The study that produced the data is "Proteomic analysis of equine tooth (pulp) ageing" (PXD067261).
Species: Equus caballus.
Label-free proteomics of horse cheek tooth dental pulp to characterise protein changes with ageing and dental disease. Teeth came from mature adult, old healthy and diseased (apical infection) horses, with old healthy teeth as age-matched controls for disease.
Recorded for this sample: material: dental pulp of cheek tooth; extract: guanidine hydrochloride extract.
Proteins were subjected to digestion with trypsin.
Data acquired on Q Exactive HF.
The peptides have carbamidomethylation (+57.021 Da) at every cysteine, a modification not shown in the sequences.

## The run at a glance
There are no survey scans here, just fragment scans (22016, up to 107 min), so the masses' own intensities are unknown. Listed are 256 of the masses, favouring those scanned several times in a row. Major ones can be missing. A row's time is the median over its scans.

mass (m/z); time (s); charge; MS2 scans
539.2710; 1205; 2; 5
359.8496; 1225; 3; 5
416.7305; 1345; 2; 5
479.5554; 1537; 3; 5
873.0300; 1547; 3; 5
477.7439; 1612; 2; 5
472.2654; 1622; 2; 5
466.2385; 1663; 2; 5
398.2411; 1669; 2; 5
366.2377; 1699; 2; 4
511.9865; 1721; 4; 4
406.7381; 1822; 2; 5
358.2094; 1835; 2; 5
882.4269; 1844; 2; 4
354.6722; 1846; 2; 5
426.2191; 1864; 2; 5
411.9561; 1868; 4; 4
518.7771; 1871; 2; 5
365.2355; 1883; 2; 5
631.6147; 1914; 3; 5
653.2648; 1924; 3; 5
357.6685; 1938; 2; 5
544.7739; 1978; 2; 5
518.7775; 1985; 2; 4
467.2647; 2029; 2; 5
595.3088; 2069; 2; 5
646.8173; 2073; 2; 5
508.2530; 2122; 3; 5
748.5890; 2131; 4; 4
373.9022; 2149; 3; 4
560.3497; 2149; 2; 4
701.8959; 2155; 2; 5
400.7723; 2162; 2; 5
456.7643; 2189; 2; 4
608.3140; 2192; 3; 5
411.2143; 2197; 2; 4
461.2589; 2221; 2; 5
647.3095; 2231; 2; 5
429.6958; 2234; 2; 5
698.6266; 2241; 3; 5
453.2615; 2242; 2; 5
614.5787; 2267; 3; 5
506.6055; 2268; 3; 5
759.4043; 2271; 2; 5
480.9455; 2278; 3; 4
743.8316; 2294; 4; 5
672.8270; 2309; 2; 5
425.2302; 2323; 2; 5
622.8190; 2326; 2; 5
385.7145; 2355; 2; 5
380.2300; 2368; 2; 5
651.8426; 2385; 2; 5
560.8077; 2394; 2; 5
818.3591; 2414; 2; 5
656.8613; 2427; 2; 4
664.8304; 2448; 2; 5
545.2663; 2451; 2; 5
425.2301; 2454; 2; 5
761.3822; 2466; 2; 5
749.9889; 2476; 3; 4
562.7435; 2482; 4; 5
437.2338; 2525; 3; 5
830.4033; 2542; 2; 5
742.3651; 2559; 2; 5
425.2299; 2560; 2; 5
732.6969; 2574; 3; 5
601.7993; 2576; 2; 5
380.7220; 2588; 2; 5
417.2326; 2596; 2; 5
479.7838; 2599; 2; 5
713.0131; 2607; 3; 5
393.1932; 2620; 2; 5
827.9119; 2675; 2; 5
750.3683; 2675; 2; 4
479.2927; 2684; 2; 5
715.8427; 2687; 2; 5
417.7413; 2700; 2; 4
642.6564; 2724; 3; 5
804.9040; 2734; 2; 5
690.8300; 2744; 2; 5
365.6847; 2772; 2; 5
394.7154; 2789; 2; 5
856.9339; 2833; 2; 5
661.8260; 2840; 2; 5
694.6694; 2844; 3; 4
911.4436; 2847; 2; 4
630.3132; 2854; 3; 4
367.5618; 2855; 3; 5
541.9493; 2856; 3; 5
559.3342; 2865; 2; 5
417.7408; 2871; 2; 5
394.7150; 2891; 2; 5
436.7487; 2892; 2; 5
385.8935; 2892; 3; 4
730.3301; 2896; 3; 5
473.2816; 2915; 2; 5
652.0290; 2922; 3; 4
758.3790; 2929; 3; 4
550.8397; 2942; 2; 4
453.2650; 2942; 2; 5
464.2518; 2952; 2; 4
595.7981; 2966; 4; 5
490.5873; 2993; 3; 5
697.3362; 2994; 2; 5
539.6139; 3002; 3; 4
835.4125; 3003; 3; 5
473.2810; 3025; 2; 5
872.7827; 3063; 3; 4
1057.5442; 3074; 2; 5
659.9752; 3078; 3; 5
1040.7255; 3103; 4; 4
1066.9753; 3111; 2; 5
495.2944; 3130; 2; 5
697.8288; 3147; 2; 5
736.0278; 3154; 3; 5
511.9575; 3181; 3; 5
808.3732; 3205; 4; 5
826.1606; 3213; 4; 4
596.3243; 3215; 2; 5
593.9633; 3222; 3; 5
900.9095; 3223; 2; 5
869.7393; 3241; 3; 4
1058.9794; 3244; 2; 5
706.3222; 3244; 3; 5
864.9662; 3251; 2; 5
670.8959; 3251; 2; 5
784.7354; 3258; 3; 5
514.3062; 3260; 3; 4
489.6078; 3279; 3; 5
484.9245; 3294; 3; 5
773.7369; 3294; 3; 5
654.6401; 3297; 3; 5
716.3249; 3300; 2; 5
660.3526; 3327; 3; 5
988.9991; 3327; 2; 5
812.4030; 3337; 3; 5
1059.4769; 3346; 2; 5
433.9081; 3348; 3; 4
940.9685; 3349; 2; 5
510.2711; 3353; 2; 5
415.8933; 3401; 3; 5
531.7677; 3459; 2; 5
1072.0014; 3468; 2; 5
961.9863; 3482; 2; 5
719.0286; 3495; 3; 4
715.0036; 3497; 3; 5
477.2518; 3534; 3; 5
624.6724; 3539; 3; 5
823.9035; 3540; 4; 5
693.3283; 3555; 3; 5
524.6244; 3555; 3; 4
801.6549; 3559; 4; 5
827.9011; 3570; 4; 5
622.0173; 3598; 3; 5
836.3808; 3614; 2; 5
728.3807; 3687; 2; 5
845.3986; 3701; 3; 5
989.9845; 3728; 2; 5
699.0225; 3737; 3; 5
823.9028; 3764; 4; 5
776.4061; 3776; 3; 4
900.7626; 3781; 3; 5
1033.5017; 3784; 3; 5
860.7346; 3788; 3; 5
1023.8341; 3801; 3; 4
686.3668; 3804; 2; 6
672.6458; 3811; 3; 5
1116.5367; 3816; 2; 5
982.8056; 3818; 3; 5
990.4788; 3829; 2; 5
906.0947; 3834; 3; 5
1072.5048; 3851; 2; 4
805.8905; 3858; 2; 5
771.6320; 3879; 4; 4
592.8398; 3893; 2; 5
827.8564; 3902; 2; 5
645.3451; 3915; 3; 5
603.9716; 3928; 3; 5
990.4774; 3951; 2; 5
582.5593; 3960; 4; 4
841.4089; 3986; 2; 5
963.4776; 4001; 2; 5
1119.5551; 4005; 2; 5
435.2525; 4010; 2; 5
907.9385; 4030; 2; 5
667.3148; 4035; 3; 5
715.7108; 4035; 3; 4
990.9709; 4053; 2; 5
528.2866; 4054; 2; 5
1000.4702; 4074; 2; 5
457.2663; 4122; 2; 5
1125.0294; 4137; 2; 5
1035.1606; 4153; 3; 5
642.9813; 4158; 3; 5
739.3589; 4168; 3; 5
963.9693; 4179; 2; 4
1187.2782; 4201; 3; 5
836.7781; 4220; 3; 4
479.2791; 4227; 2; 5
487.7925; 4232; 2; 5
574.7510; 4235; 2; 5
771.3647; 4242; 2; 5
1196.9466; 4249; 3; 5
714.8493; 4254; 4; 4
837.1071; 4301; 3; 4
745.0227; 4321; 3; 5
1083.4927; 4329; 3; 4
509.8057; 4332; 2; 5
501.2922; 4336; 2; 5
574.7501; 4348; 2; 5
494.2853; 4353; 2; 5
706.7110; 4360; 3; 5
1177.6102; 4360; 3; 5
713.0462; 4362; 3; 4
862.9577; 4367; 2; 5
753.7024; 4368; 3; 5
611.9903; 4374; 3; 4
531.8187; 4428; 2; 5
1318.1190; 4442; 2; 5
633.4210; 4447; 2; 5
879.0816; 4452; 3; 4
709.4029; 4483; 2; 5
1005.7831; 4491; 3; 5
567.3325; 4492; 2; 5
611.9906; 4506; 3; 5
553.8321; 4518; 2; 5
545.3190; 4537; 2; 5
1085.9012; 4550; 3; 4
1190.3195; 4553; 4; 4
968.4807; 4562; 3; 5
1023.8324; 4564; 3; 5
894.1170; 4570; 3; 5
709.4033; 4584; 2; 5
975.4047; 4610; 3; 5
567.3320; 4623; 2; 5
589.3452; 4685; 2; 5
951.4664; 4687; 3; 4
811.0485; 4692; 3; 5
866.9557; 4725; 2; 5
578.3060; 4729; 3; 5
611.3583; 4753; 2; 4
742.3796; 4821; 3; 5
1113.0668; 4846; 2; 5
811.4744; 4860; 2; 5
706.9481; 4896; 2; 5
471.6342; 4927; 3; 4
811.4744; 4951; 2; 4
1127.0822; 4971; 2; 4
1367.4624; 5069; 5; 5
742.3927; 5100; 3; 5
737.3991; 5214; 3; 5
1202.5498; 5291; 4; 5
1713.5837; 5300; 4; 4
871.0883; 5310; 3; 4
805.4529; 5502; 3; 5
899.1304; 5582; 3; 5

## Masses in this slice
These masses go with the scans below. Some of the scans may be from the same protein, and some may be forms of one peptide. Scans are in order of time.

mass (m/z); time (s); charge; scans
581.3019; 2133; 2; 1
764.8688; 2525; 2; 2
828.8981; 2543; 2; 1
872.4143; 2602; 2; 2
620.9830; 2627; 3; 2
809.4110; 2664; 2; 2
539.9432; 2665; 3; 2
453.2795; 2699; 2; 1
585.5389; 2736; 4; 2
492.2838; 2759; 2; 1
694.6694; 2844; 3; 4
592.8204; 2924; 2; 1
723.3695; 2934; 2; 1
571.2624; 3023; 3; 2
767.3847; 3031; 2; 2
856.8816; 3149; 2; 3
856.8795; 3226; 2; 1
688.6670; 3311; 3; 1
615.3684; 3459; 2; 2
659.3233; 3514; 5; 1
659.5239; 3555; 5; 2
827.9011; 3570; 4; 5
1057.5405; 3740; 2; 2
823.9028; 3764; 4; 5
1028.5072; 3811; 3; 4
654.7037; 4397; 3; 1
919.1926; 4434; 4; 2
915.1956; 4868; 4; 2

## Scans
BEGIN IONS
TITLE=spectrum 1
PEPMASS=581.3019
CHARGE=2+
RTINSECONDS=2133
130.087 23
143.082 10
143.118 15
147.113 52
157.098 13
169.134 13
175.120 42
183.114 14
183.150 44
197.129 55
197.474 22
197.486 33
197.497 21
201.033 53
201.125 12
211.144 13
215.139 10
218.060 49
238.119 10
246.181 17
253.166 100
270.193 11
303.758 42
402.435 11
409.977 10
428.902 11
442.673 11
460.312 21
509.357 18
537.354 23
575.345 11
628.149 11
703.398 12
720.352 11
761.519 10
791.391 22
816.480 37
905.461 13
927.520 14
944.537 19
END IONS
Fragment matches:
147.113  y1 +K
246.181  y2 +V
460.312  y4 +TL
575.345  y5 +D
703.398  y6 +Q
816.480  y7 +L
944.537  y8 +Q
218.060  b2 +GC
130.087  y1-17
927.520  y8-17
First choice: GCQLQDTLVK
Probability correct: 0.99
Source protein: Fibrinogen beta chain (FGB, F6PH38)

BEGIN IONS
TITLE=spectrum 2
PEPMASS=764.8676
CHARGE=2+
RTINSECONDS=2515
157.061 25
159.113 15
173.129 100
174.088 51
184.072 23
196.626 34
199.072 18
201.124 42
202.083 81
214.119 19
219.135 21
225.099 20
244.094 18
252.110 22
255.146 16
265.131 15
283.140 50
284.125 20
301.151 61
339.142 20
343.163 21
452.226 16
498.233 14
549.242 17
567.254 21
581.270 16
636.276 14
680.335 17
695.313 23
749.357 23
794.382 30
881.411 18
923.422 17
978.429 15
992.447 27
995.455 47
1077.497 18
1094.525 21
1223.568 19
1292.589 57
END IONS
Fragment matches:
219.135  y2 +IS
202.083  b2 +NS
301.151  b3 +V
881.411  b8
995.455  b9 +N
498.233  b9^2
1094.525  b10 +V
1223.568  b11 +E
201.124  y2-18
184.072  b2-18
283.140  b3-18
284.125  b3-17
978.429  b9-17
1077.497  b10-17
1292.589  b12-18
174.088  a2
214.119  int(VN)
225.099  int(SH)
244.094  int(NE)
252.110  int(HN)
339.142  int(SHN)
343.163  int(VNE)
452.226  int(LSHN)
First choice: NSVNELSHNVESIS
Probability correct: 0.95
Source protein: Fibrinogen beta chain (FGB, F6PH38)

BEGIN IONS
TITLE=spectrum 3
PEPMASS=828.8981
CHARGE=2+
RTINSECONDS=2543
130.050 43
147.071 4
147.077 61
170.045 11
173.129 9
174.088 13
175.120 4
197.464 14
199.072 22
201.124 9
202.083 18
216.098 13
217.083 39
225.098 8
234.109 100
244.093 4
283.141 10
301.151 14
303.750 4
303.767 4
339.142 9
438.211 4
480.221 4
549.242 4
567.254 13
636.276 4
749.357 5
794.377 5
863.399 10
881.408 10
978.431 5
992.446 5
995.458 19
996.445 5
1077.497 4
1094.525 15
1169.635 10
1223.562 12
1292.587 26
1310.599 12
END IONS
Against scan 2, this peptide measures about 128.06 Da heavier. Recurring here: scan 2's b2, b3, b8, b9, b10 and b11.
Fragment matches:
147.077  y1 +Q
234.109  y2 +S
202.083  b2 +NS
301.151  b3 +V
881.408  b8
995.458  b9 +N
1094.525  b10 +V
1223.562  b11 +E
1310.599  b12 +S
130.050  y1-17
216.098  y2-18
217.083  y2-17
283.141  b3-18
863.399  b8-18
978.431  b9-17
1077.497  b10-17
1292.587  b12-18
174.088  a2
173.129  int(LS-28)
201.124  int(LS)
225.098  int(SH)
244.093  int(NE)
339.142  int(SHN)
438.211  int(SHNV)
480.221  int(HNVE)
First choice: NSVNELSHNVESISQ
Probability correct: 0.90
Not ruled out: NSVNELHSNVESISQ (confidence 0.05)
Two adjacent residues could be the other way round.
Source protein: Fibrinogen beta chain (FGB, F6PH38)

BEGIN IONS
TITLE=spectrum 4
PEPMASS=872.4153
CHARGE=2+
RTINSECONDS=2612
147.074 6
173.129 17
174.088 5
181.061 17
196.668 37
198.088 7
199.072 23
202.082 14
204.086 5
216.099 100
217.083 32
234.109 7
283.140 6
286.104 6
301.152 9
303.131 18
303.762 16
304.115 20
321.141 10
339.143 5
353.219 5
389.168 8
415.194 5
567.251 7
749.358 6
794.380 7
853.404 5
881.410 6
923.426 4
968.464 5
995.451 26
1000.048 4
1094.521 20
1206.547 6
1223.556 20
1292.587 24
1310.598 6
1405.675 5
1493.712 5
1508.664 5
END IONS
Relative to scan 3, this peptide measures about 87.03 Da heavier. Recurring here: scan 3's b2, b3, b8, b9, b10, b11 and b12. Shifted by that mass: scan 3's y1 to 234.109 (y2 here), y2 to 321.141 (y3 here).
Fragment matches:
234.109  y2 +QS
321.141  y3 +S
749.358  y7
202.082  b2 +NS
301.152  b3 +V
415.194  b4 +N
881.410  b8
995.451  b9 +N
1094.521  b10 +V
1223.556  b11 +E
1310.598  b12 +S
216.099  y2-18
217.083  y2-17
303.131  y3-18
304.115  y3-17
283.140  b3-18
1206.547  b11-17
1292.587  b12-18
1405.675  b13-18
174.088  a2
339.143  int(SHN)
First choice: NSVNELSHNVESISQS
Probability correct: 0.98
Source protein: Fibrinogen beta chain (FGB, F6PH38)

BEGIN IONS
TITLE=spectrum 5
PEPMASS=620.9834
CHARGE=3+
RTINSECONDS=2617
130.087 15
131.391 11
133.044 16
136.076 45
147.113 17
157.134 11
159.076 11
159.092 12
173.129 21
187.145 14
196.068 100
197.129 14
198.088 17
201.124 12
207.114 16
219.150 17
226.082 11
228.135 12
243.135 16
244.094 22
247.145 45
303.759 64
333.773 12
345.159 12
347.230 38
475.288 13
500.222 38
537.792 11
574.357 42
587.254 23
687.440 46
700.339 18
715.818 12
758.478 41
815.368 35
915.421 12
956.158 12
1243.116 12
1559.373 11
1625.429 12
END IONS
Fragment matches:
147.113  y1 +K
347.230  y3 +SI
475.288  y4 +Q
574.357  y5 +V
687.440  y6 +L
758.478  y7 +A
500.222  b5
587.254  b6 +S
700.339  b7 +I
815.368  b8 +D
130.087  y1-17
345.159  int(CAL)
133.044  Imm-C(cam)
First choice: GNRGDSIDQCALVQSIK
Probability correct: 0.99
Source protein: Collagen alpha-3(VI) chain (COL6A3, A0A5F5PTP6)

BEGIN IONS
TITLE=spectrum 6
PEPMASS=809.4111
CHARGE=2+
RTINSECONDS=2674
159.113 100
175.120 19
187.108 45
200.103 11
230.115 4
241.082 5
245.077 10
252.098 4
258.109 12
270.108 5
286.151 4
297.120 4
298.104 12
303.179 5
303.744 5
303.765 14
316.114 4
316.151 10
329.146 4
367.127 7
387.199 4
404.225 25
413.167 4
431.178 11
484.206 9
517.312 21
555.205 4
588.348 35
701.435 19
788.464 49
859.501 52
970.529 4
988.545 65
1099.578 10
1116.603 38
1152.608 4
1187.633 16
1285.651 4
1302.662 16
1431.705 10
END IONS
Fragment matches:
175.120  y1 +R
303.179  y2 +Q
404.225  y3 +T
517.312  y4 +L
588.348  y5 +A
701.435  y6 +L
788.464  y7 +S
859.501  y8 +A
988.545  y9 +E
1116.603  y10 +Q
1187.633  y11 +A
1302.662  y12 +D
1431.705  y13 +E
187.108  b2 +SV
316.151  b3 +E
431.178  b4 +D
286.151  y2-17
387.199  y3-17
970.529  y9-18
1099.578  y10-17
1285.651  y12-17
413.167  b4-18
484.206  b5-18
159.113  a2
200.103  int(AQ)
230.115  int(TQ)
245.077  int(ED)
258.109  int(QE)
298.104  int(EDA-18)
316.114  int(EDA)
329.146  int(AQE)
First choice: SVEDAQEASLALTQR
Probability correct: 0.99
Source protein: Collagen alpha-3(VI) chain (COL6A3, A0A5F5PTP6)

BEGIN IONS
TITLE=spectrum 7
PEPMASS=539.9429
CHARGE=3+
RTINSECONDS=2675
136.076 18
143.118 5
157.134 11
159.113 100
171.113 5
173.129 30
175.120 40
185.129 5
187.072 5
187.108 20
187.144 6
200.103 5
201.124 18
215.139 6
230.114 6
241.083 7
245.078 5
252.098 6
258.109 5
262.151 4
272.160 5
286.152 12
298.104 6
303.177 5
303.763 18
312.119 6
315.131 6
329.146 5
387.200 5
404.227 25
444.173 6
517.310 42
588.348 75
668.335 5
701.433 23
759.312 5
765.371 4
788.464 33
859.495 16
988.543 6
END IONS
The same neutral mass as scan 6, at another charge and at about the same time. The peaks in common include scan 6's y2, y3, y4, y5, y6, y7, y8 and y9.
Fragment matches:
175.120  y1 +R
303.177  y2 +Q
404.227  y3 +T
517.310  y4 +L
588.348  y5 +A
701.433  y6 +L
788.464  y7 +S
859.495  y8 +A
988.543  y9 +E
187.108  b2 +SV
759.312  b7
286.152  y2-17
387.200  y3-17
159.113  a2
157.134  int(LA-28)
173.129  int(SL-28)
185.129  int(LA)
187.072  int(DA)
187.144  int(LT-28)
200.103  int(AQ)
201.124  int(SL)
215.139  int(LT)
230.114  int(TQ)
245.078  int(ED)
258.109  int(QE)
272.160  int(ASL)
315.131  int(DAQ)
329.146  int(AQE)
444.173  int(EDAQ)
First choice: SVEDAQEASLALTQR
Probability correct: 0.99
Source protein: Collagen alpha-3(VI) chain (COL6A3, A0A5F5PTP6)

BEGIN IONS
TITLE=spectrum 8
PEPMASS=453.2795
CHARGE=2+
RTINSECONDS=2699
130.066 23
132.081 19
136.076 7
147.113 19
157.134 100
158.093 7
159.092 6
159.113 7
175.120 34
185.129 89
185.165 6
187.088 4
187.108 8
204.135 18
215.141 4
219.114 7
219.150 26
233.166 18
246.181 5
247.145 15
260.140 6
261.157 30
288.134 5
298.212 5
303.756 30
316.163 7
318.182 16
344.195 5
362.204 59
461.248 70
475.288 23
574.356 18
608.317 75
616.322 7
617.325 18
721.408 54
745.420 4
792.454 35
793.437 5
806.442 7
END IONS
Fragment matches:
147.113  y1 +K
204.135  y2 +G
261.157  y3 +G
362.204  y4 +T
475.288  y5 +I
574.356  y6 +V
185.129  b2 +IA
187.108  y2-17
344.195  y4-18
157.134  a2
215.141  int(IT)
219.114  int(AF)
219.150  int(FV-28)
247.145  int(FV)
318.182  int(AFV)
First choice: IAFVITGGK
Probability correct: 0.99
Source protein: Collagen alpha-3(VI) chain (COL6A3, A0A5F5PTP6)

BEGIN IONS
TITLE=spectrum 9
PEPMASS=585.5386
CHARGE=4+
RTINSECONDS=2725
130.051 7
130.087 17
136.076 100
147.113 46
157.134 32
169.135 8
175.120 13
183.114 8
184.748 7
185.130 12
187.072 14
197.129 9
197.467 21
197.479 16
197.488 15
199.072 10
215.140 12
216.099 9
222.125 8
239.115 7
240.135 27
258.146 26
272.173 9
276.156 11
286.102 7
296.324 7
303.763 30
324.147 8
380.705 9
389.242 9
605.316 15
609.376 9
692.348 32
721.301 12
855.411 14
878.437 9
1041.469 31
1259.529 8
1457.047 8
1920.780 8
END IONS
Fragment matches:
147.113  y1 +K
276.156  y2 +E
389.242  y3 +L
605.316  y5 +SE
692.348  y6 +S
855.411  y7 +Y
1041.469  y9 +GE
258.146  b2 +EK
130.087  y1-17
240.135  b2-18
609.376  b5-18
187.072  int(GE)
136.076  Imm-Y
First choice: EKQLKDNEN[Deamidated]VVGEYSSELEK
Probability correct: 0.45
Not ruled out: EKQLKDN[Deamidated]ENVVGEYSSELEK (confidence 0.40); something unlisted (confidence 0.15)
Source protein: Fibrinogen beta chain (FGB, F6PH38)

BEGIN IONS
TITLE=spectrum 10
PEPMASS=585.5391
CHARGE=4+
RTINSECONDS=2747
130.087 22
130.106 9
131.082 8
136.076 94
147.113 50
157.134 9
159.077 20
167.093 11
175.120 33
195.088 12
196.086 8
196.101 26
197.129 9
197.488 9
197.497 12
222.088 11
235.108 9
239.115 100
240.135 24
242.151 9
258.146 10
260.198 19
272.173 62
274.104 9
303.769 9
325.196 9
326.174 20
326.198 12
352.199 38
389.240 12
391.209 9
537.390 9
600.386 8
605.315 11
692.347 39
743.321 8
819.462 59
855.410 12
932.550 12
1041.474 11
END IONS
Fragment matches:
147.113  y1 +K
389.240  y3 +LE
605.315  y5 +SE
692.347  y6 +S
855.410  y7 +Y
1041.474  y9 +GE
258.146  b2 +EK
130.087  y1-17
240.135  b2-18
136.076  Imm-Y
First choice: EKQLKDNEN[Deamidated]VVGEYSSELEK
Probability correct: 0.40
Not ruled out: EKQLKDN[Deamidated]ENVVGEYSSELEK (confidence 0.35); EKQ[Deamidated]LKDNENVVGEYSSELEK (confidence 0.10); something unlisted (confidence 0.15)
Source protein: Fibrinogen beta chain (FGB, F6PH38)

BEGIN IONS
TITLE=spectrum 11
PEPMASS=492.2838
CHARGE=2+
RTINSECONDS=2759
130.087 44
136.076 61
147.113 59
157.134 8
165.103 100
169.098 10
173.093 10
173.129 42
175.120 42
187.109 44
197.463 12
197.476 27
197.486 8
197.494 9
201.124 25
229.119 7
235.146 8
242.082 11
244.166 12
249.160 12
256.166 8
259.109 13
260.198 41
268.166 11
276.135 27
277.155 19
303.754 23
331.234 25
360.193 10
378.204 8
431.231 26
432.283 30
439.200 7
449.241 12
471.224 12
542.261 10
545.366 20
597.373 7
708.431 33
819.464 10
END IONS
Fragment matches:
147.113  y1 +K
260.198  y2 +L
331.234  y3 +A
432.283  y4 +T
545.366  y5 +I
708.431  y6 +Y
276.135  b2 +FQ
439.200  b3 +Y
130.087  y1-17
819.464  y7-17
259.109  b2-17
173.093  int(TA)
249.160  int(YI-28)
277.155  int(YI)
360.193  int(YIT-18)
378.204  int(YIT)
449.241  int(YITA)
136.076  Imm-Y
First choice: FQYITALK
Probability correct: 0.99
Source protein: Fibrinogen beta chain (FGB, F6PH38)

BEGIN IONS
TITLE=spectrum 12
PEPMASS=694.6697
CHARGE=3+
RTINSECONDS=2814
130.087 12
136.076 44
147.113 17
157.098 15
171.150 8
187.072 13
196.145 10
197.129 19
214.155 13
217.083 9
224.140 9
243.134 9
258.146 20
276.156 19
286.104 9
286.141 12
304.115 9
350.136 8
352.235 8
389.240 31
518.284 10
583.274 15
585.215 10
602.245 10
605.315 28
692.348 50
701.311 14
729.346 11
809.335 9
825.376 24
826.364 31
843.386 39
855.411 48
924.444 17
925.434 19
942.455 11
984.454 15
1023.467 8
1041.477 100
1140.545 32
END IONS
Fragment matches:
147.113  y1 +K
276.156  y2 +E
389.240  y3 +L
518.284  y4 +E
605.315  y5 +S
692.348  y6 +S
855.411  y7 +Y
984.454  y8 +E
1041.477  y9 +G
1140.545  y10 +V
729.346  b6
843.386  b7 +N
942.455  b8 +V
130.087  y1-17
258.146  y2-18
1023.467  y9-18
224.140  b2-18
352.235  b3-18
583.274  b5-17
825.376  b7-18
826.364  b7-17
924.444  b8-18
925.434  b8-17
214.155  a2
157.098  int(VG)
187.072  int(GE)
217.083  int(SE)
243.134  int(EL)
286.104  int(SSE-18)
286.141  int(VGE)
304.115  int(SSE)
350.136  int(GEY)
136.076  Imm-Y
First choice: QLKDN[Deamidated]ENVVGEYSSELEK
Probability correct: 0.80
Not ruled out: Q[Deamidated]LKDNENVVGEYSSELEK (confidence 0.10)
Localization is not certain.
Source protein: Fibrinogen beta chain (FGB, F6PH38)

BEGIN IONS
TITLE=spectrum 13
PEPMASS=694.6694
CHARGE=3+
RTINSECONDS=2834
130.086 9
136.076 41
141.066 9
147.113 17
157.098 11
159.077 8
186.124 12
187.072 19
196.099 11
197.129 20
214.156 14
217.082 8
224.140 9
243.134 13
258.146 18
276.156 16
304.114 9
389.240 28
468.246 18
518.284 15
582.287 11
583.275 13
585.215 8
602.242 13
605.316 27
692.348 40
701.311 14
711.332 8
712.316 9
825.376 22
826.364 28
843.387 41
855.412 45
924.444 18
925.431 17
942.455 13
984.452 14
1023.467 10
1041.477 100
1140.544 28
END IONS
Fragment matches:
147.113  y1 +K
276.156  y2 +E
389.240  y3 +L
518.284  y4 +E
605.316  y5 +S
692.348  y6 +S
855.412  y7 +Y
984.452  y8 +E
1041.477  y9 +G
1140.544  y10 +V
843.387  b7
942.455  b8 +V
130.086  y1-17
258.146  y2-18
1023.467  y9-18
224.140  b2-18
468.246  b4-17
582.287  b5-18
583.275  b5-17
711.332  b6-18
712.316  b6-17
825.376  b7-18
826.364  b7-17
924.444  b8-18
925.431  b8-17
214.156  a2
157.098  int(VG)
159.077  int(GE-28)
187.072  int(GE)
217.082  int(SE)
243.134  int(EL)
304.114  int(SSE)
136.076  Imm-Y
First choice: QLKDN[Deamidated]ENVVGEYSSELEK
Probability correct: 0.75
Not ruled out: Q[Deamidated]LKDNENVVGEYSSELEK (confidence 0.20)
Localization is not certain.
Source protein: Fibrinogen beta chain (FGB, F6PH38)

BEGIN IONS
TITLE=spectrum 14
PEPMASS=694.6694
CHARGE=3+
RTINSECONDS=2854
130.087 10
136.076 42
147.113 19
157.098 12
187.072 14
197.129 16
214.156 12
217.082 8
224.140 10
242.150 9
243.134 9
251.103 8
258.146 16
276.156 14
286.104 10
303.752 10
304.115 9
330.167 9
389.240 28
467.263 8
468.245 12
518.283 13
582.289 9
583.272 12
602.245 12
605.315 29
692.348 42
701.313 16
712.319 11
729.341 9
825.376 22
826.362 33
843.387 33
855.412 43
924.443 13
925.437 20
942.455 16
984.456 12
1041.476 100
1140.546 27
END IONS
Fragment matches:
147.113  y1 +K
276.156  y2 +E
389.240  y3 +L
518.283  y4 +E
605.315  y5 +S
692.348  y6 +S
855.412  y7 +Y
984.456  y8 +E
1041.476  y9 +G
1140.546  y10 +V
242.150  b2 +QL
729.341  b6
843.387  b7 +N
942.455  b8 +V
130.087  y1-17
258.146  y2-18
224.140  b2-18
467.263  b4-18
468.245  b4-17
582.289  b5-18
583.272  b5-17
712.319  b6-17
825.376  b7-18
826.362  b7-17
924.443  b8-18
925.437  b8-17
214.156  a2
157.098  int(VG)
187.072  int(GE)
217.082  int(SE)
243.134  int(EL)
251.103  int(YS)
286.104  int(SSE-18)
304.115  int(SSE)
330.167  int(SEL)
136.076  Imm-Y
First choice: QLKDN[Deamidated]ENVVGEYSSELEK
Probability correct: 0.95
Source protein: Fibrinogen beta chain (FGB, F6PH38)

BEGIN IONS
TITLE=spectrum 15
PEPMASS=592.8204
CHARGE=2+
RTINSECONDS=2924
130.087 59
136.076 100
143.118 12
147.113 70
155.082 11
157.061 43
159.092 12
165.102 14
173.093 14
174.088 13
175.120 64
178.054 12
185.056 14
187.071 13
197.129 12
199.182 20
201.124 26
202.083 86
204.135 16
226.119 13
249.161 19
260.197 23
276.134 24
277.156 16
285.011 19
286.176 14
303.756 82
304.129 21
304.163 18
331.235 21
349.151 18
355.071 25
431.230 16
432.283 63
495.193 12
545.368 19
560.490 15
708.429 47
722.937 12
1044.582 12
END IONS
Against scan 11, this peptide measures about 201.07 Da heavier. Recurring here: scan 11's y1, y2, y3, y4, y5 and y6.
Fragment matches:
147.113  y1 +K
260.197  y2 +L
331.235  y3 +A
432.283  y4 +T
545.368  y5 +I
708.429  y6 +Y
202.083  b2 +SN
349.151  b3 +F
130.087  y1-17
185.056  b2-17
174.088  a2
155.082  int(TA-18)
173.093  int(TA)
249.161  int(YI-28)
276.134  int(FQ)
277.156  int(YI)
286.176  int(ITA)
136.076  Imm-Y
First choice: SNFQYITALK
Probability correct: 0.99
Source protein: Fibrinogen beta chain (FGB, F6PH38)

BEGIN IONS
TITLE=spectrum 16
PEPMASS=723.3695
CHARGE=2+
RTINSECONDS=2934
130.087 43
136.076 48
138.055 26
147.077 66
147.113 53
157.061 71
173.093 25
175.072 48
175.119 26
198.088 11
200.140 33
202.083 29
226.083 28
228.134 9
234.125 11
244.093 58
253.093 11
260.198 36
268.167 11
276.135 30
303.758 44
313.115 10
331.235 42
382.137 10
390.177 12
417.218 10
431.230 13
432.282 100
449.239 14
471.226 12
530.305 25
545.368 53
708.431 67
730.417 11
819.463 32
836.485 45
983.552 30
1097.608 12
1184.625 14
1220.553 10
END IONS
Compared with scan 15, this peptide measures about 261.10 Da heavier. The peaks in common include that scan's y1, y2, y3, y4, y5 and y6.
Fragment matches:
147.113  y1 +K
260.198  y2 +L
331.235  y3 +A
432.282  y4 +T
545.368  y5 +I
708.431  y6 +Y
836.485  y7 +Q
983.552  y8 +F
1097.608  y9 +N
1184.625  y10 +S
175.072  b2 +SS
130.087  y1-17
819.463  y7-17
157.061  b2-18
244.093  b3-18
147.077  a2
173.093  int(TA)
202.083  int(SN)
276.135  int(FQ)
390.177  int(NFQ)
449.239  int(YITA)
136.076  Imm-Y
First choice: SSSSNFQYITALK
Probability correct: 0.99
Source protein: Fibrinogen beta chain (FGB, F6PH38)

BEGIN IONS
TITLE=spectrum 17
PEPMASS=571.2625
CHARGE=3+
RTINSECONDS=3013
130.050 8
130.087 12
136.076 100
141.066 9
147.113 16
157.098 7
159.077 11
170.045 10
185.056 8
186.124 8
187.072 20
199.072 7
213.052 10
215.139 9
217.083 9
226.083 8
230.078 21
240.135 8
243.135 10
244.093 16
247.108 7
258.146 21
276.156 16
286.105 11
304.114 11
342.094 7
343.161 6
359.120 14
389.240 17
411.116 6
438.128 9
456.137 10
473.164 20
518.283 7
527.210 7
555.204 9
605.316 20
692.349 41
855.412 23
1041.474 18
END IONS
Against scan 14, this peptide measures about 370.22 Da lighter. The peaks in common include scan 14's y1, y2, y3, y4, y5, y6, y7 and y9. Shifted by that mass: that scan's b6 to 359.120 (b3 here), b7 to 473.164 (b4 here).
Fragment matches:
147.113  y1 +K
276.156  y2 +E
389.240  y3 +L
518.283  y4 +E
605.316  y5 +S
692.349  y6 +S
855.412  y7 +Y
1041.474  y9 +GE
230.078  b2 +DN
359.120  b3 +E
473.164  b4 +N
130.087  y1-17
258.146  y2-18
213.052  b2-17
342.094  b3-17
456.137  b4-17
555.204  b5-17
157.098  int(VG)
159.077  int(GE-28)
187.072  int(GE)
199.072  int(SE-18)
215.139  int(EL-28)
217.083  int(SE)
226.083  int(NE-18)
243.135  int(EL)
244.093  int(NE)
286.105  int(SSE-18)
304.114  int(SSE)
343.161  int(ENV)
136.076  Imm-Y
First choice: DNENVVGEYSSELEK
Probability correct: 0.99
Source protein: Fibrinogen beta chain (FGB, F6PH38)

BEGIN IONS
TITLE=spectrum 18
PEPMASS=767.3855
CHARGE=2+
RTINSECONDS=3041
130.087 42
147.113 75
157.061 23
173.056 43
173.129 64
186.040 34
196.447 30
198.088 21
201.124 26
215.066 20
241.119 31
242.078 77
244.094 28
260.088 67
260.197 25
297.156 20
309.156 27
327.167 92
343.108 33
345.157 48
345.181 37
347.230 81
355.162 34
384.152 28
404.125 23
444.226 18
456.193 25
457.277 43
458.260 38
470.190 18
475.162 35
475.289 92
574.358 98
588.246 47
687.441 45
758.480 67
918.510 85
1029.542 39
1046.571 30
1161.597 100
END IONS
Compared with scan 5, this peptide measures about 327.17 Da lighter. Recurring here: scan 5's y1, y3, y4, y5, y6 and y7. Shifted by that mass: scan 5's b5 to 173.056 (b2 here), b6 to 260.088 (b3 here).
Fragment matches:
147.113  y1 +K
260.197  y2 +I
347.230  y3 +S
475.289  y4 +Q
574.358  y5 +V
687.441  y6 +L
758.480  y7 +A
918.510  y8 +C
1046.571  y9 +Q
1161.597  y10 +D
173.056  b2 +GD
260.088  b3 +S
130.087  y1-17
457.277  y4-18
458.260  y4-17
1029.542  y9-17
242.078  b3-18
355.162  b4-18
470.190  b5-18
173.129  int(SI-28)
201.124  int(SI)
244.094  int(DQ)
345.157  int(CAL)
404.125  int(DQC)
444.226  int(CALV)
475.162  int(DQCA)
First choice: GDSIDQCALVQSIK
Probability correct: 0.99
Source protein: Collagen alpha-3(VI) chain (COL6A3, A0A5F5PTP6)

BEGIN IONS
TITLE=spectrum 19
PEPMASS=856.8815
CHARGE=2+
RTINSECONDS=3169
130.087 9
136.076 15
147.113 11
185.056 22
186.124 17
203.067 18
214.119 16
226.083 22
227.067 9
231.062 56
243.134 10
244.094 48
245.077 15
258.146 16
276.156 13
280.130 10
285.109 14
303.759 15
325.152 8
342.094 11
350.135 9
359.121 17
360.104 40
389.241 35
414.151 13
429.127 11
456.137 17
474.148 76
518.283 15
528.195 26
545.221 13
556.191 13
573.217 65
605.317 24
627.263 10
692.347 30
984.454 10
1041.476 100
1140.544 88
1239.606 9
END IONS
Against scan 17, this peptide measures about 0.98 Da heavier. Recurring here: that scan's y1, y2, y3, y4, y5, y6 and y9. Moved by the same mass: scan 17's b2 to 231.062, b3 to 360.104, b4 to 474.148.
Fragment matches:
147.113  y1 +K
276.156  y2 +E
389.241  y3 +L
518.283  y4 +E
605.317  y5 +S
692.347  y6 +S
984.454  y8 +EY
1041.476  y9 +G
1140.544  y10 +V
1239.606  y11 +V
231.062  b2 +DN[Deamidated]
360.104  b3 +E
474.148  b4 +N
573.217  b5 +V
130.087  y1-17
258.146  y2-18
342.094  b3-18
456.137  b4-18
556.191  b5-17
203.067  a2
545.221  a5
186.124  int(NV-28)
214.119  int(NV)
226.083  int(EN-18)
227.067  int(N[Deamidated]E-18)
243.134  int(EL)
244.094  int(EN)
245.077  int(N[Deamidated]E)
350.135  int(GEY)
359.121  int(N[Deamidated]EN)
136.076  Imm-Y
First choice: DN[Deamidated]ENVVGEYSSELEK
Probability correct: 0.98
Source protein: Fibrinogen beta chain (FGB, F6PH38)

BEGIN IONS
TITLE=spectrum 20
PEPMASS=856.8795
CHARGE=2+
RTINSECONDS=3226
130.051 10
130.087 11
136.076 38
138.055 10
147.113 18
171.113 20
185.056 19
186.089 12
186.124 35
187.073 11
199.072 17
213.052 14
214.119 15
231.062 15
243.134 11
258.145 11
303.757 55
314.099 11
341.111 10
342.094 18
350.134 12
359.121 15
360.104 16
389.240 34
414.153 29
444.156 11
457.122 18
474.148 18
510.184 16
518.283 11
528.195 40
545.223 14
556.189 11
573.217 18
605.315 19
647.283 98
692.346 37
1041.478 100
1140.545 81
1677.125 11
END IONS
The same precursor as scan 19. The peaks in common include that scan's b5, y1, y3, y4, y5, y6, y9 and y10.
Fragment matches:
147.113  y1 +K
389.240  y3 +LE
518.283  y4 +E
605.315  y5 +S
692.346  y6 +S
1041.478  y9 +GEY
1140.545  y10 +V
231.062  b2 +DN[Deamidated]
360.104  b3 +E
474.148  b4 +N
573.217  b5 +V
130.087  y1-17
258.145  y2-18
213.052  b2-18
342.094  b3-18
457.122  b4-17
556.189  b5-17
545.223  a5
186.124  int(NV-28)
187.073  int(GE)
214.119  int(NV)
243.134  int(EL)
341.111  int(N[Deamidated]EN-18)
350.134  int(GEY)
359.121  int(N[Deamidated]EN)
136.076  Imm-Y
First choice: DN[Deamidated]ENVVGEYSSELEK
Probability correct: 0.95
Source protein: Fibrinogen beta chain (FGB, F6PH38)

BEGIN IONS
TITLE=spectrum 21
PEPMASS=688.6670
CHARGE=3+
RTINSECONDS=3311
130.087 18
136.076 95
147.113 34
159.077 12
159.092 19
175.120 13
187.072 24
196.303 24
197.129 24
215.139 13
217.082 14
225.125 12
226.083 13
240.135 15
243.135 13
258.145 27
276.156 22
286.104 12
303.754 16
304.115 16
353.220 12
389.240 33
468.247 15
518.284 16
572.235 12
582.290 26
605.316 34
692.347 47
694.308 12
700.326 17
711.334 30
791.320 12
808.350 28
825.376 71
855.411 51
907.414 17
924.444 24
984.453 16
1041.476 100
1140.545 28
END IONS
Relative to scan 14, the neutral mass is about 18.01 Da lighter. Shared peaks include scan 14's y3, y4, y5, y6, y7, y8, y9 and y10. Shifted by that mass: scan 14's b6 to 711.334, b7 to 825.376, b8 to 924.444.
Fragment matches:
147.113  y1 +K
276.156  y2 +E
389.240  y3 +L
518.284  y4 +E
605.316  y5 +S
692.347  y6 +S
855.411  y7 +Y
984.453  y8 +E
1041.476  y9 +G
1140.545  y10 +V
225.125  b2 +[Gln->pyro-Glu]-QL
353.220  b3 +K
468.247  b4 +D
582.290  b5 +N
711.334  b6 +E
825.376  b7 +N
924.444  b8 +V
130.087  y1-17
258.145  y2-18
694.308  b6-17
808.350  b7-17
907.414  b8-17
197.129  a2
159.077  int(GE-28)
187.072  int(GE)
215.139  int(EL-28)
217.082  int(SE)
243.135  int(EL)
286.104  int(SSE-18)
304.115  int(SSE)
136.076  Imm-Y
First choice: [Gln->pyro-Glu]-QLKDNENVVGEYSSELEK
Probability correct: 0.99
Source protein: Fibrinogen beta chain (FGB, F6PH38)

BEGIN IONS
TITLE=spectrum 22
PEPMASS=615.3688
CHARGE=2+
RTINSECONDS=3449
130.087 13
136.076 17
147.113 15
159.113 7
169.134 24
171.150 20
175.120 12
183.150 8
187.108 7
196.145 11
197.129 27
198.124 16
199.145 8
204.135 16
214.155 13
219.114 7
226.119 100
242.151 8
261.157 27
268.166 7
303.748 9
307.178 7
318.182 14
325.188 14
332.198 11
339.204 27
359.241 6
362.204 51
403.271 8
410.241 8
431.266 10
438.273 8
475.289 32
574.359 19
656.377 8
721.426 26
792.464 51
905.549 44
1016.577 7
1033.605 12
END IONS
Relative to scan 8, this peptide measures about 324.18 Da heavier. The peaks in common include that scan's y1, y2, y3, y4, y5 and y6.
Fragment matches:
147.113  y1 +K
204.135  y2 +G
261.157  y3 +G
362.204  y4 +T
475.289  y5 +I
574.359  y6 +V
721.426  y7 +F
792.464  y8 +A
905.549  y9 +I
1033.605  y10 +Q
197.129  b2 +VP
325.188  b3 +Q
438.273  b4 +I
656.377  b6 +AF
130.087  y1-17
187.108  y2-17
1016.577  y10-17
307.178  b3-18
169.134  a2
198.124  int(PQ-28)
214.155  int(QI-28)
219.114  int(AF)
226.119  int(PQ)
242.151  int(QI)
318.182  int(AFV)
332.198  int(IAF)
339.204  int(PQI)
410.241  int(PQIA)
431.266  int(IAFV)
First choice: VPQIAFVITGGK
Probability correct: 0.99
Source protein: Collagen alpha-3(VI) chain (COL6A3, A0A5F5PTP6)

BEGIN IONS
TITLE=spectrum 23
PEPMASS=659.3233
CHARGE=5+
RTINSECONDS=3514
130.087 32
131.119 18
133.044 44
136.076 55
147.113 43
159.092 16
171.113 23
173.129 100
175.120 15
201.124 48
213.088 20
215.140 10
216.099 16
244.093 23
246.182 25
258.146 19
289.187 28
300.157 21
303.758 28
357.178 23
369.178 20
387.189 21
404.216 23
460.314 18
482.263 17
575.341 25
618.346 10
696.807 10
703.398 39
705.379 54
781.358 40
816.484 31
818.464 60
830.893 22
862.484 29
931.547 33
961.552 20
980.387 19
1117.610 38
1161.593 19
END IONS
Compared with scan 1, this peptide measures about 2130.99 Da heavier. Recurring here: scan 1's y1, y2, y4, y5, y6 and y7.
Fragment matches:
147.113  y1 +K
246.182  y2 +V
460.314  y4 +TL
575.341  y5 +D
703.398  y6 +Q
816.484  y7 +L
1161.593  y10 +GCQ
781.358  b16^2
830.893  b17^2 +V
130.087  y1-17
244.093  int(DAG)
357.178  int(LQD)
482.263  int(PDLGV)
133.044  Imm-C(cam)
First choice: KAPDAGGCVHADPDLGVLCPTGCQLQDTLVK
Probability correct: 0.90
Source protein: Fibrinogen beta chain (FGB, F6PH38)

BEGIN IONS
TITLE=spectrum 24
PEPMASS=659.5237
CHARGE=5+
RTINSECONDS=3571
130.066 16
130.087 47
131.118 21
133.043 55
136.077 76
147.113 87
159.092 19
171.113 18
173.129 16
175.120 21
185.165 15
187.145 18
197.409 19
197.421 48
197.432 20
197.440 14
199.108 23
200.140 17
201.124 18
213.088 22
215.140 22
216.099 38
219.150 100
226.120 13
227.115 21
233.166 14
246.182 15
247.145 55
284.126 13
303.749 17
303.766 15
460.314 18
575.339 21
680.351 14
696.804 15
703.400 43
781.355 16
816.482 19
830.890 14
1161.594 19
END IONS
Fragment matches:
147.113  y1 +K
246.182  y2 +V
460.314  y4 +TL
575.339  y5 +D
703.400  y6 +Q
816.482  y7 +L
1161.594  y10 +GCQ
680.351  y12^2 +PT
200.140  b2 +KA
781.355  b16^2
830.890  b17^2 +V
130.087  y1-17
284.126  int(APD)
133.043  Imm-C(cam)
First choice: KAPDAGGCVHADPDLGVLCPTGCQLQDTLVK picked at isotope +1
Probability correct: 0.90
Source protein: Fibrinogen beta chain (FGB, F6PH38)

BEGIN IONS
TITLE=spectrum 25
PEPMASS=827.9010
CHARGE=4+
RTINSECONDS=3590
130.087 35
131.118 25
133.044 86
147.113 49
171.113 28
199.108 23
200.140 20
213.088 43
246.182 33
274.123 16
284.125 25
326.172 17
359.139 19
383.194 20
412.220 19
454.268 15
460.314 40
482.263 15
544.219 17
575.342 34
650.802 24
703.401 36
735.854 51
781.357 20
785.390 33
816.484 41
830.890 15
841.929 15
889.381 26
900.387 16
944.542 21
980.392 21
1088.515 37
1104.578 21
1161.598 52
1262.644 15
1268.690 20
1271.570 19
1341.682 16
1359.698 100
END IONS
Fragment matches: no assignments
First choice: unassigned

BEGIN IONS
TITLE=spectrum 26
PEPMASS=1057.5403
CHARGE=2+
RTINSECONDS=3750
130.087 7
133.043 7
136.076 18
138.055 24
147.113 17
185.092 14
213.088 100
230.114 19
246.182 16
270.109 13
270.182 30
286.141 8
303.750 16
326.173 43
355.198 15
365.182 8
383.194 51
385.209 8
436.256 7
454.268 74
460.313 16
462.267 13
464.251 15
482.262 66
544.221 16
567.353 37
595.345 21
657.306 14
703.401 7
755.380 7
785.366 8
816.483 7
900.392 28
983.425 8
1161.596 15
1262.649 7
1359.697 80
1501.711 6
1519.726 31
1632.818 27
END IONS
Against scan 1, this peptide measures about 952.48 Da heavier. Shared peaks include that scan's y1, y2, y4, y6 and y7.
Fragment matches:
147.113  y1 +K
246.182  y2 +V
460.313  y4 +TL
703.401  y6 +QD
816.483  y7 +L
1161.596  y10 +GCQ
1262.649  y11 +T
1359.697  y12 +P
1519.726  y13 +C
1632.818  y14 +L
213.088  b2 +PD
326.173  b3 +L
383.194  b4 +G
482.262  b5 +V
595.345  b6 +L
755.380  b7 +C
130.087  y1-17
1501.711  y13-18
365.182  b4-18
464.251  b5-18
185.092  a2
355.198  a4
454.268  a5
567.353  a6
270.182  int(LGV)
286.141  int(DLG)
385.209  int(DLGV)
544.221  int(PTGCQ)
657.306  int(PTGCQL)
133.043  Imm-C(cam)
First choice: PDLGVLCPTGCQLQDTLVK
Probability correct: 0.99
Source protein: Fibrinogen beta chain (FGB, F6PH38)

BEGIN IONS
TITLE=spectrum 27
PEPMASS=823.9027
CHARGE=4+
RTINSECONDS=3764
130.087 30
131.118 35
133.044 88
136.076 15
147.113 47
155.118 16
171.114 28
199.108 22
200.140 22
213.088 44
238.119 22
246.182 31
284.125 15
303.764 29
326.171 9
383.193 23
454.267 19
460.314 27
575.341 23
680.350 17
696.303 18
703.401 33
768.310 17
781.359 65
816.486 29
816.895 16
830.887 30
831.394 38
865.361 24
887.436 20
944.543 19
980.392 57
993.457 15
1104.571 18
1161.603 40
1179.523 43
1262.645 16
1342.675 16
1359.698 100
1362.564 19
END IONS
The same neutral mass as scan 23, in a different charge state, but 4 min later. The peaks in common include that scan's b17^2, y1, y2, y4, y5, y6, y7 and y10.
Fragment matches:
147.113  y1 +K
246.182  y2 +V
460.314  y4 +TL
575.341  y5 +D
703.401  y6 +Q
816.486  y7 +L
944.543  y8 +Q
1104.571  y9 +C
1161.603  y10 +G
1262.645  y11 +T
1359.698  y12 +P
680.350  y12^2
200.140  b2 +KA
993.457  b10
1179.523  b12 +AD
696.303  b14^2 +PD
781.359  b16^2 +LG
830.887  b17^2 +V
887.436  b18^2 +L
130.087  y1-17
1342.675  y12-17
171.114  int(LG)
199.108  int(PT)
213.088  int(PD)
284.125  int(APD)
326.171  int(PDL)
383.193  int(PDLG)
133.044  Imm-C(cam)
831.394  b17^2 M+1
First choice: KAPDAGGCVHADPDLGVLCPTGCQLQDTLVK
Probability correct: 0.99
Source protein: Fibrinogen beta chain (FGB, F6PH38)

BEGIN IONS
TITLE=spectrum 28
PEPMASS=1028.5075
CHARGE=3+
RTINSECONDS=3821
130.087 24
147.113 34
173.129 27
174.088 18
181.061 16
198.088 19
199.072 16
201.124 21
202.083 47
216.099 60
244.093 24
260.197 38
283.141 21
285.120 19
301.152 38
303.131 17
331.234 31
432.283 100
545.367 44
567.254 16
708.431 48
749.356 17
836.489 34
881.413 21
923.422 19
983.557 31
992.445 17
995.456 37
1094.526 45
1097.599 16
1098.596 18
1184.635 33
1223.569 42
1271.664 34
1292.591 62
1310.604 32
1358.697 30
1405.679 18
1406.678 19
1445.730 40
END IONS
Against scan 4, the neutral mass is about 1339.68 Da heavier. Recurring here: that scan's b2, b3, b8, b9, b10, b11 and b12.
Fragment matches:
147.113  y1 +K
260.197  y2 +L
331.234  y3 +A
432.283  y4 +T
545.367  y5 +I
708.431  y6 +Y
836.489  y7 +Q
983.557  y8 +F
1097.599  y9 +N
1184.635  y10 +S
1271.664  y11 +S
1358.697  y12 +S
1445.730  y13 +S
202.083  b2 +NS
301.152  b3 +V
881.413  b8
995.456  b9 +N
1094.526  b10 +V
1223.569  b11 +E
1310.604  b12 +S
130.087  y1-17
283.141  b3-18
1292.591  b12-18
1405.679  b13-18
174.088  a2
173.129  int(LS-28)
198.088  int(SQ-18)
201.124  int(LS)
216.099  int(SQ)
244.093  int(NE)
285.120  int(SQS-18)
303.131  int(SQS)
1098.596  y9 M+1
1406.678  b13-18 M+1
First choice: NSVNELSHNVESISQSSSSNFQYITALK
Probability correct: 0.99
Source protein: Fibrinogen beta chain (FGB, F6PH38)

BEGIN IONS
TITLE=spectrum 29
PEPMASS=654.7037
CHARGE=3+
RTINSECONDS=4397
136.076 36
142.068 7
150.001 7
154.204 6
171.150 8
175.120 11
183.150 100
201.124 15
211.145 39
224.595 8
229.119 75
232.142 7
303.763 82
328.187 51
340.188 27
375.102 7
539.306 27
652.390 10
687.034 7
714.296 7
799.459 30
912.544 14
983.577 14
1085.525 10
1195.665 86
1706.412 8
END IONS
Fragment matches:
175.120  y1 +R
232.142  y2 +G
539.306  y5 +GLH
652.390  y6 +L
799.459  y7 +F
912.544  y8 +L
983.577  y9 +A
1195.665  y11 +PD
229.119  b2 +ID
328.187  b3 +V
201.124  a2
183.150  int(PI-28)
211.145  int(PI)
340.188  int(PIE)
First choice: IDVVPIEPDALFLGLHGR picked at isotope +1
Probability correct: 0.99
Source protein: Interleukin-1 receptor antagonist protein (IL1RN, O18999)

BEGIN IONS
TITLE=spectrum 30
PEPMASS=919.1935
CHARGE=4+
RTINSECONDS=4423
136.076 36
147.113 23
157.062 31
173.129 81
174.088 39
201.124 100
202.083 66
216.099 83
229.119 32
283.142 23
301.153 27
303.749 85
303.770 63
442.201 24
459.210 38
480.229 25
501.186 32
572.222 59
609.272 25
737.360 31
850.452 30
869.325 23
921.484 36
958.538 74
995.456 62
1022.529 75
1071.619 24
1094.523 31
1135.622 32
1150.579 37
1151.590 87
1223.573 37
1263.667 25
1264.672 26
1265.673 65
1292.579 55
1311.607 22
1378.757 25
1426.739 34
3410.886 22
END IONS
Compared with scan 28, this peptide measures about 590.24 Da heavier. Recurring here: scan 28's b2, b3, b9, b10, b11 and y1. Shifted by that mass: that scan's y2 to 850.452 (y6 here), y3 to 921.484 (y7 here), y4 to 1022.529 (y8 here), y5 to 1135.622 (y9 here), y7 to 1426.739 (y11 here).
Fragment matches:
147.113  y1 +K
480.229  y3 +M[Oxidation]W
609.272  y4 +E
737.360  y5 +K
850.452  y6 +L
921.484  y7 +A
1022.529  y8 +T
1135.622  y9 +I
1426.739  y11 +QY
202.083  b2 +NS
301.153  b3 +V
995.456  b9
1094.523  b10 +V
1223.573  b11 +E
958.538  y8-64
1071.619  y9-64
283.142  b3-18
1292.579  b12-18
174.088  a2
136.076  Imm-Y
First choice: NSVNELSHNVESISQSSSSNFQYITALKEM[Oxidation]WK
Probability correct: 0.90
Source protein: Fibrinogen beta chain (FGB, F6PH38)

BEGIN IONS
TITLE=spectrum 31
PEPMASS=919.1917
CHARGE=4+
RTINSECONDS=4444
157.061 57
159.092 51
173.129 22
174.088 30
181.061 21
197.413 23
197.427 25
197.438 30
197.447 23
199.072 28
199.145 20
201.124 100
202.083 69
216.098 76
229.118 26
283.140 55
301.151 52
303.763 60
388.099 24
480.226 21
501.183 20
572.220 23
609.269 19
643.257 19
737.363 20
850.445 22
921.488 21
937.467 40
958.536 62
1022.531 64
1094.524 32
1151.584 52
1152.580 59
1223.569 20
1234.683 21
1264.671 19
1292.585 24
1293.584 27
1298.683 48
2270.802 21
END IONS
Same precursor as scan 30 and at about the same time. The peaks in common include that scan's b10, b11, y3, y4, y5, y6, y7 and y8.
Fragment matches:
480.226  y3 +M[Oxidation]WK
609.269  y4 +E
737.363  y5 +K
850.445  y6 +L
921.488  y7 +A
1022.531  y8 +T
1298.683  y10 +YI
202.083  b2 +NS
301.151  b3 +V
1094.524  b10
1223.569  b11 +E
958.536  y8-64
1234.683  y10-64
283.140  b3-18
1292.585  b12-18
1293.584  b12-17
174.088  a2
159.092  Imm-W
First choice: NSVNELSHNVESISQSSSSNFQYITALKEM[Oxidation]WK
Probability correct: 0.90
Source protein: Fibrinogen beta chain (FGB, F6PH38)

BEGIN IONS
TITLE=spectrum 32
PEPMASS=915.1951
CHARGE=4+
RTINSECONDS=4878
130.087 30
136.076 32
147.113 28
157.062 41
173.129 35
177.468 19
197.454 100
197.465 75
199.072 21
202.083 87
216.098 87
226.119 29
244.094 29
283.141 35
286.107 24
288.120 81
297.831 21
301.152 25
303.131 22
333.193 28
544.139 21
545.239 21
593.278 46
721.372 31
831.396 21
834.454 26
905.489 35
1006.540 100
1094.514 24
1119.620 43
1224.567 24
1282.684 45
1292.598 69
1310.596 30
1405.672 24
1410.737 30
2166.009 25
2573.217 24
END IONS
Compared with scan 31, this peptide measures about 15.99 Da lighter. The peaks in common include scan 31's b2, b3 and b10. Shifted by that mass: scan 31's y4 to 593.278, y5 to 721.372, y6 to 834.454, y7 to 905.489, y8 to 1006.540.
Fragment matches:
147.113  y1 +K
333.193  y2 +W
593.278  y4 +EM
721.372  y5 +K
834.454  y6 +L
905.489  y7 +A
1006.540  y8 +T
1119.620  y9 +I
1282.684  y10 +Y
1410.737  y11 +Q
202.083  b2 +NS
301.152  b3 +V
1094.514  b10
1310.596  b12 +ES
130.087  y1-17
283.141  b3-18
1292.598  b12-18
1405.672  b13-18
216.098  int(SQ)
244.094  int(NE)
303.131  int(SQS)
136.076  Imm-Y
First choice: NSVNELSHNVESISQSSSSNFQYITALKEMWK
Probability correct: 0.90
Source protein: Fibrinogen beta chain (FGB, F6PH38)

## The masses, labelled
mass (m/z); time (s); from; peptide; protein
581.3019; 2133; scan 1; GCQLQDTLVK; FGB
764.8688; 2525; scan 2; NSVNELSHNVESIS; FGB
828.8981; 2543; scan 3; NSVNELSHNVESISQ; FGB
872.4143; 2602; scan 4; NSVNELSHNVESISQS; FGB
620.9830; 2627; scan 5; GNRGDSIDQCALVQSIK; COL6A3
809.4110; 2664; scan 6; SVEDAQEASLALTQR; COL6A3
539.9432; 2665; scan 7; SVEDAQEASLALTQR; COL6A3
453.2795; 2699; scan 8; IAFVITGGK; COL6A3
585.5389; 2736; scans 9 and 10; EKQLKDNEN[Deamidated]VVGEYSSELEK (uncertain); FGB
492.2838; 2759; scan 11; FQYITALK; FGB
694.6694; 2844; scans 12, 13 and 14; QLKDN[Deamidated]ENVVGEYSSELEK; FGB
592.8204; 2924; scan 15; SNFQYITALK; FGB
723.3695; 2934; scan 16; SSSSNFQYITALK; FGB
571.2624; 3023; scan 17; DNENVVGEYSSELEK; FGB
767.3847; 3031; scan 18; GDSIDQCALVQSIK; COL6A3
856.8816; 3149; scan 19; DN[Deamidated]ENVVGEYSSELEK; FGB
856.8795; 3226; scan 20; DN[Deamidated]ENVVGEYSSELEK; FGB
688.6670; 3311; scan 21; [Gln->pyro-Glu]-QLKDNENVVGEYSSELEK; FGB
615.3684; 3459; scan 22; VPQIAFVITGGK; COL6A3
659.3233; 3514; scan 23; KAPDAGGCVHADPDLGVLCPTGCQLQDTLVK; FGB
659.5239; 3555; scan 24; KAPDAGGCVHADPDLGVLCPTGCQLQDTLVK picked at isotope +1; FGB
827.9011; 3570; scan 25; no label; -
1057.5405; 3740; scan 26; PDLGVLCPTGCQLQDTLVK; FGB
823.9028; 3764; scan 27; KAPDAGGCVHADPDLGVLCPTGCQLQDTLVK; FGB
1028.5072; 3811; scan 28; NSVNELSHNVESISQSSSSNFQYITALK; FGB
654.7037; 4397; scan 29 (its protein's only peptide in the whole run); IDVVPIEPDALFLGLHGR picked at isotope +1; IL1RN (rests on one peptide)
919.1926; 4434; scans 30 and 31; NSVNELSHNVESISQSSSSNFQYITALKEM[Oxidation]WK; FGB
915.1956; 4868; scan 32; NSVNELSHNVESISQSSSSNFQYITALKEMWK; FGB

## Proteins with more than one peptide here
- Scans 1, 2, 3, 4, 9, 10, 11, 12, 13, 14, 15, 16, 17, 19, 20, 21, 23, 24, 26, 27, 28, 30, 31 and 32: 14 peptides of Fibrinogen beta chain (FGB, F6PH38). These scans cover residues 92-122, 129-160 and 163-182 of its 495 residues.
- Scans 5, 6, 7, 8, 18 and 22: 5 peptides of Collagen alpha-3(VI) chain (COL6A3, A0A5F5PTP6). These scans cover residues 1849-1875 and 2474-2490 of its 3273 residues.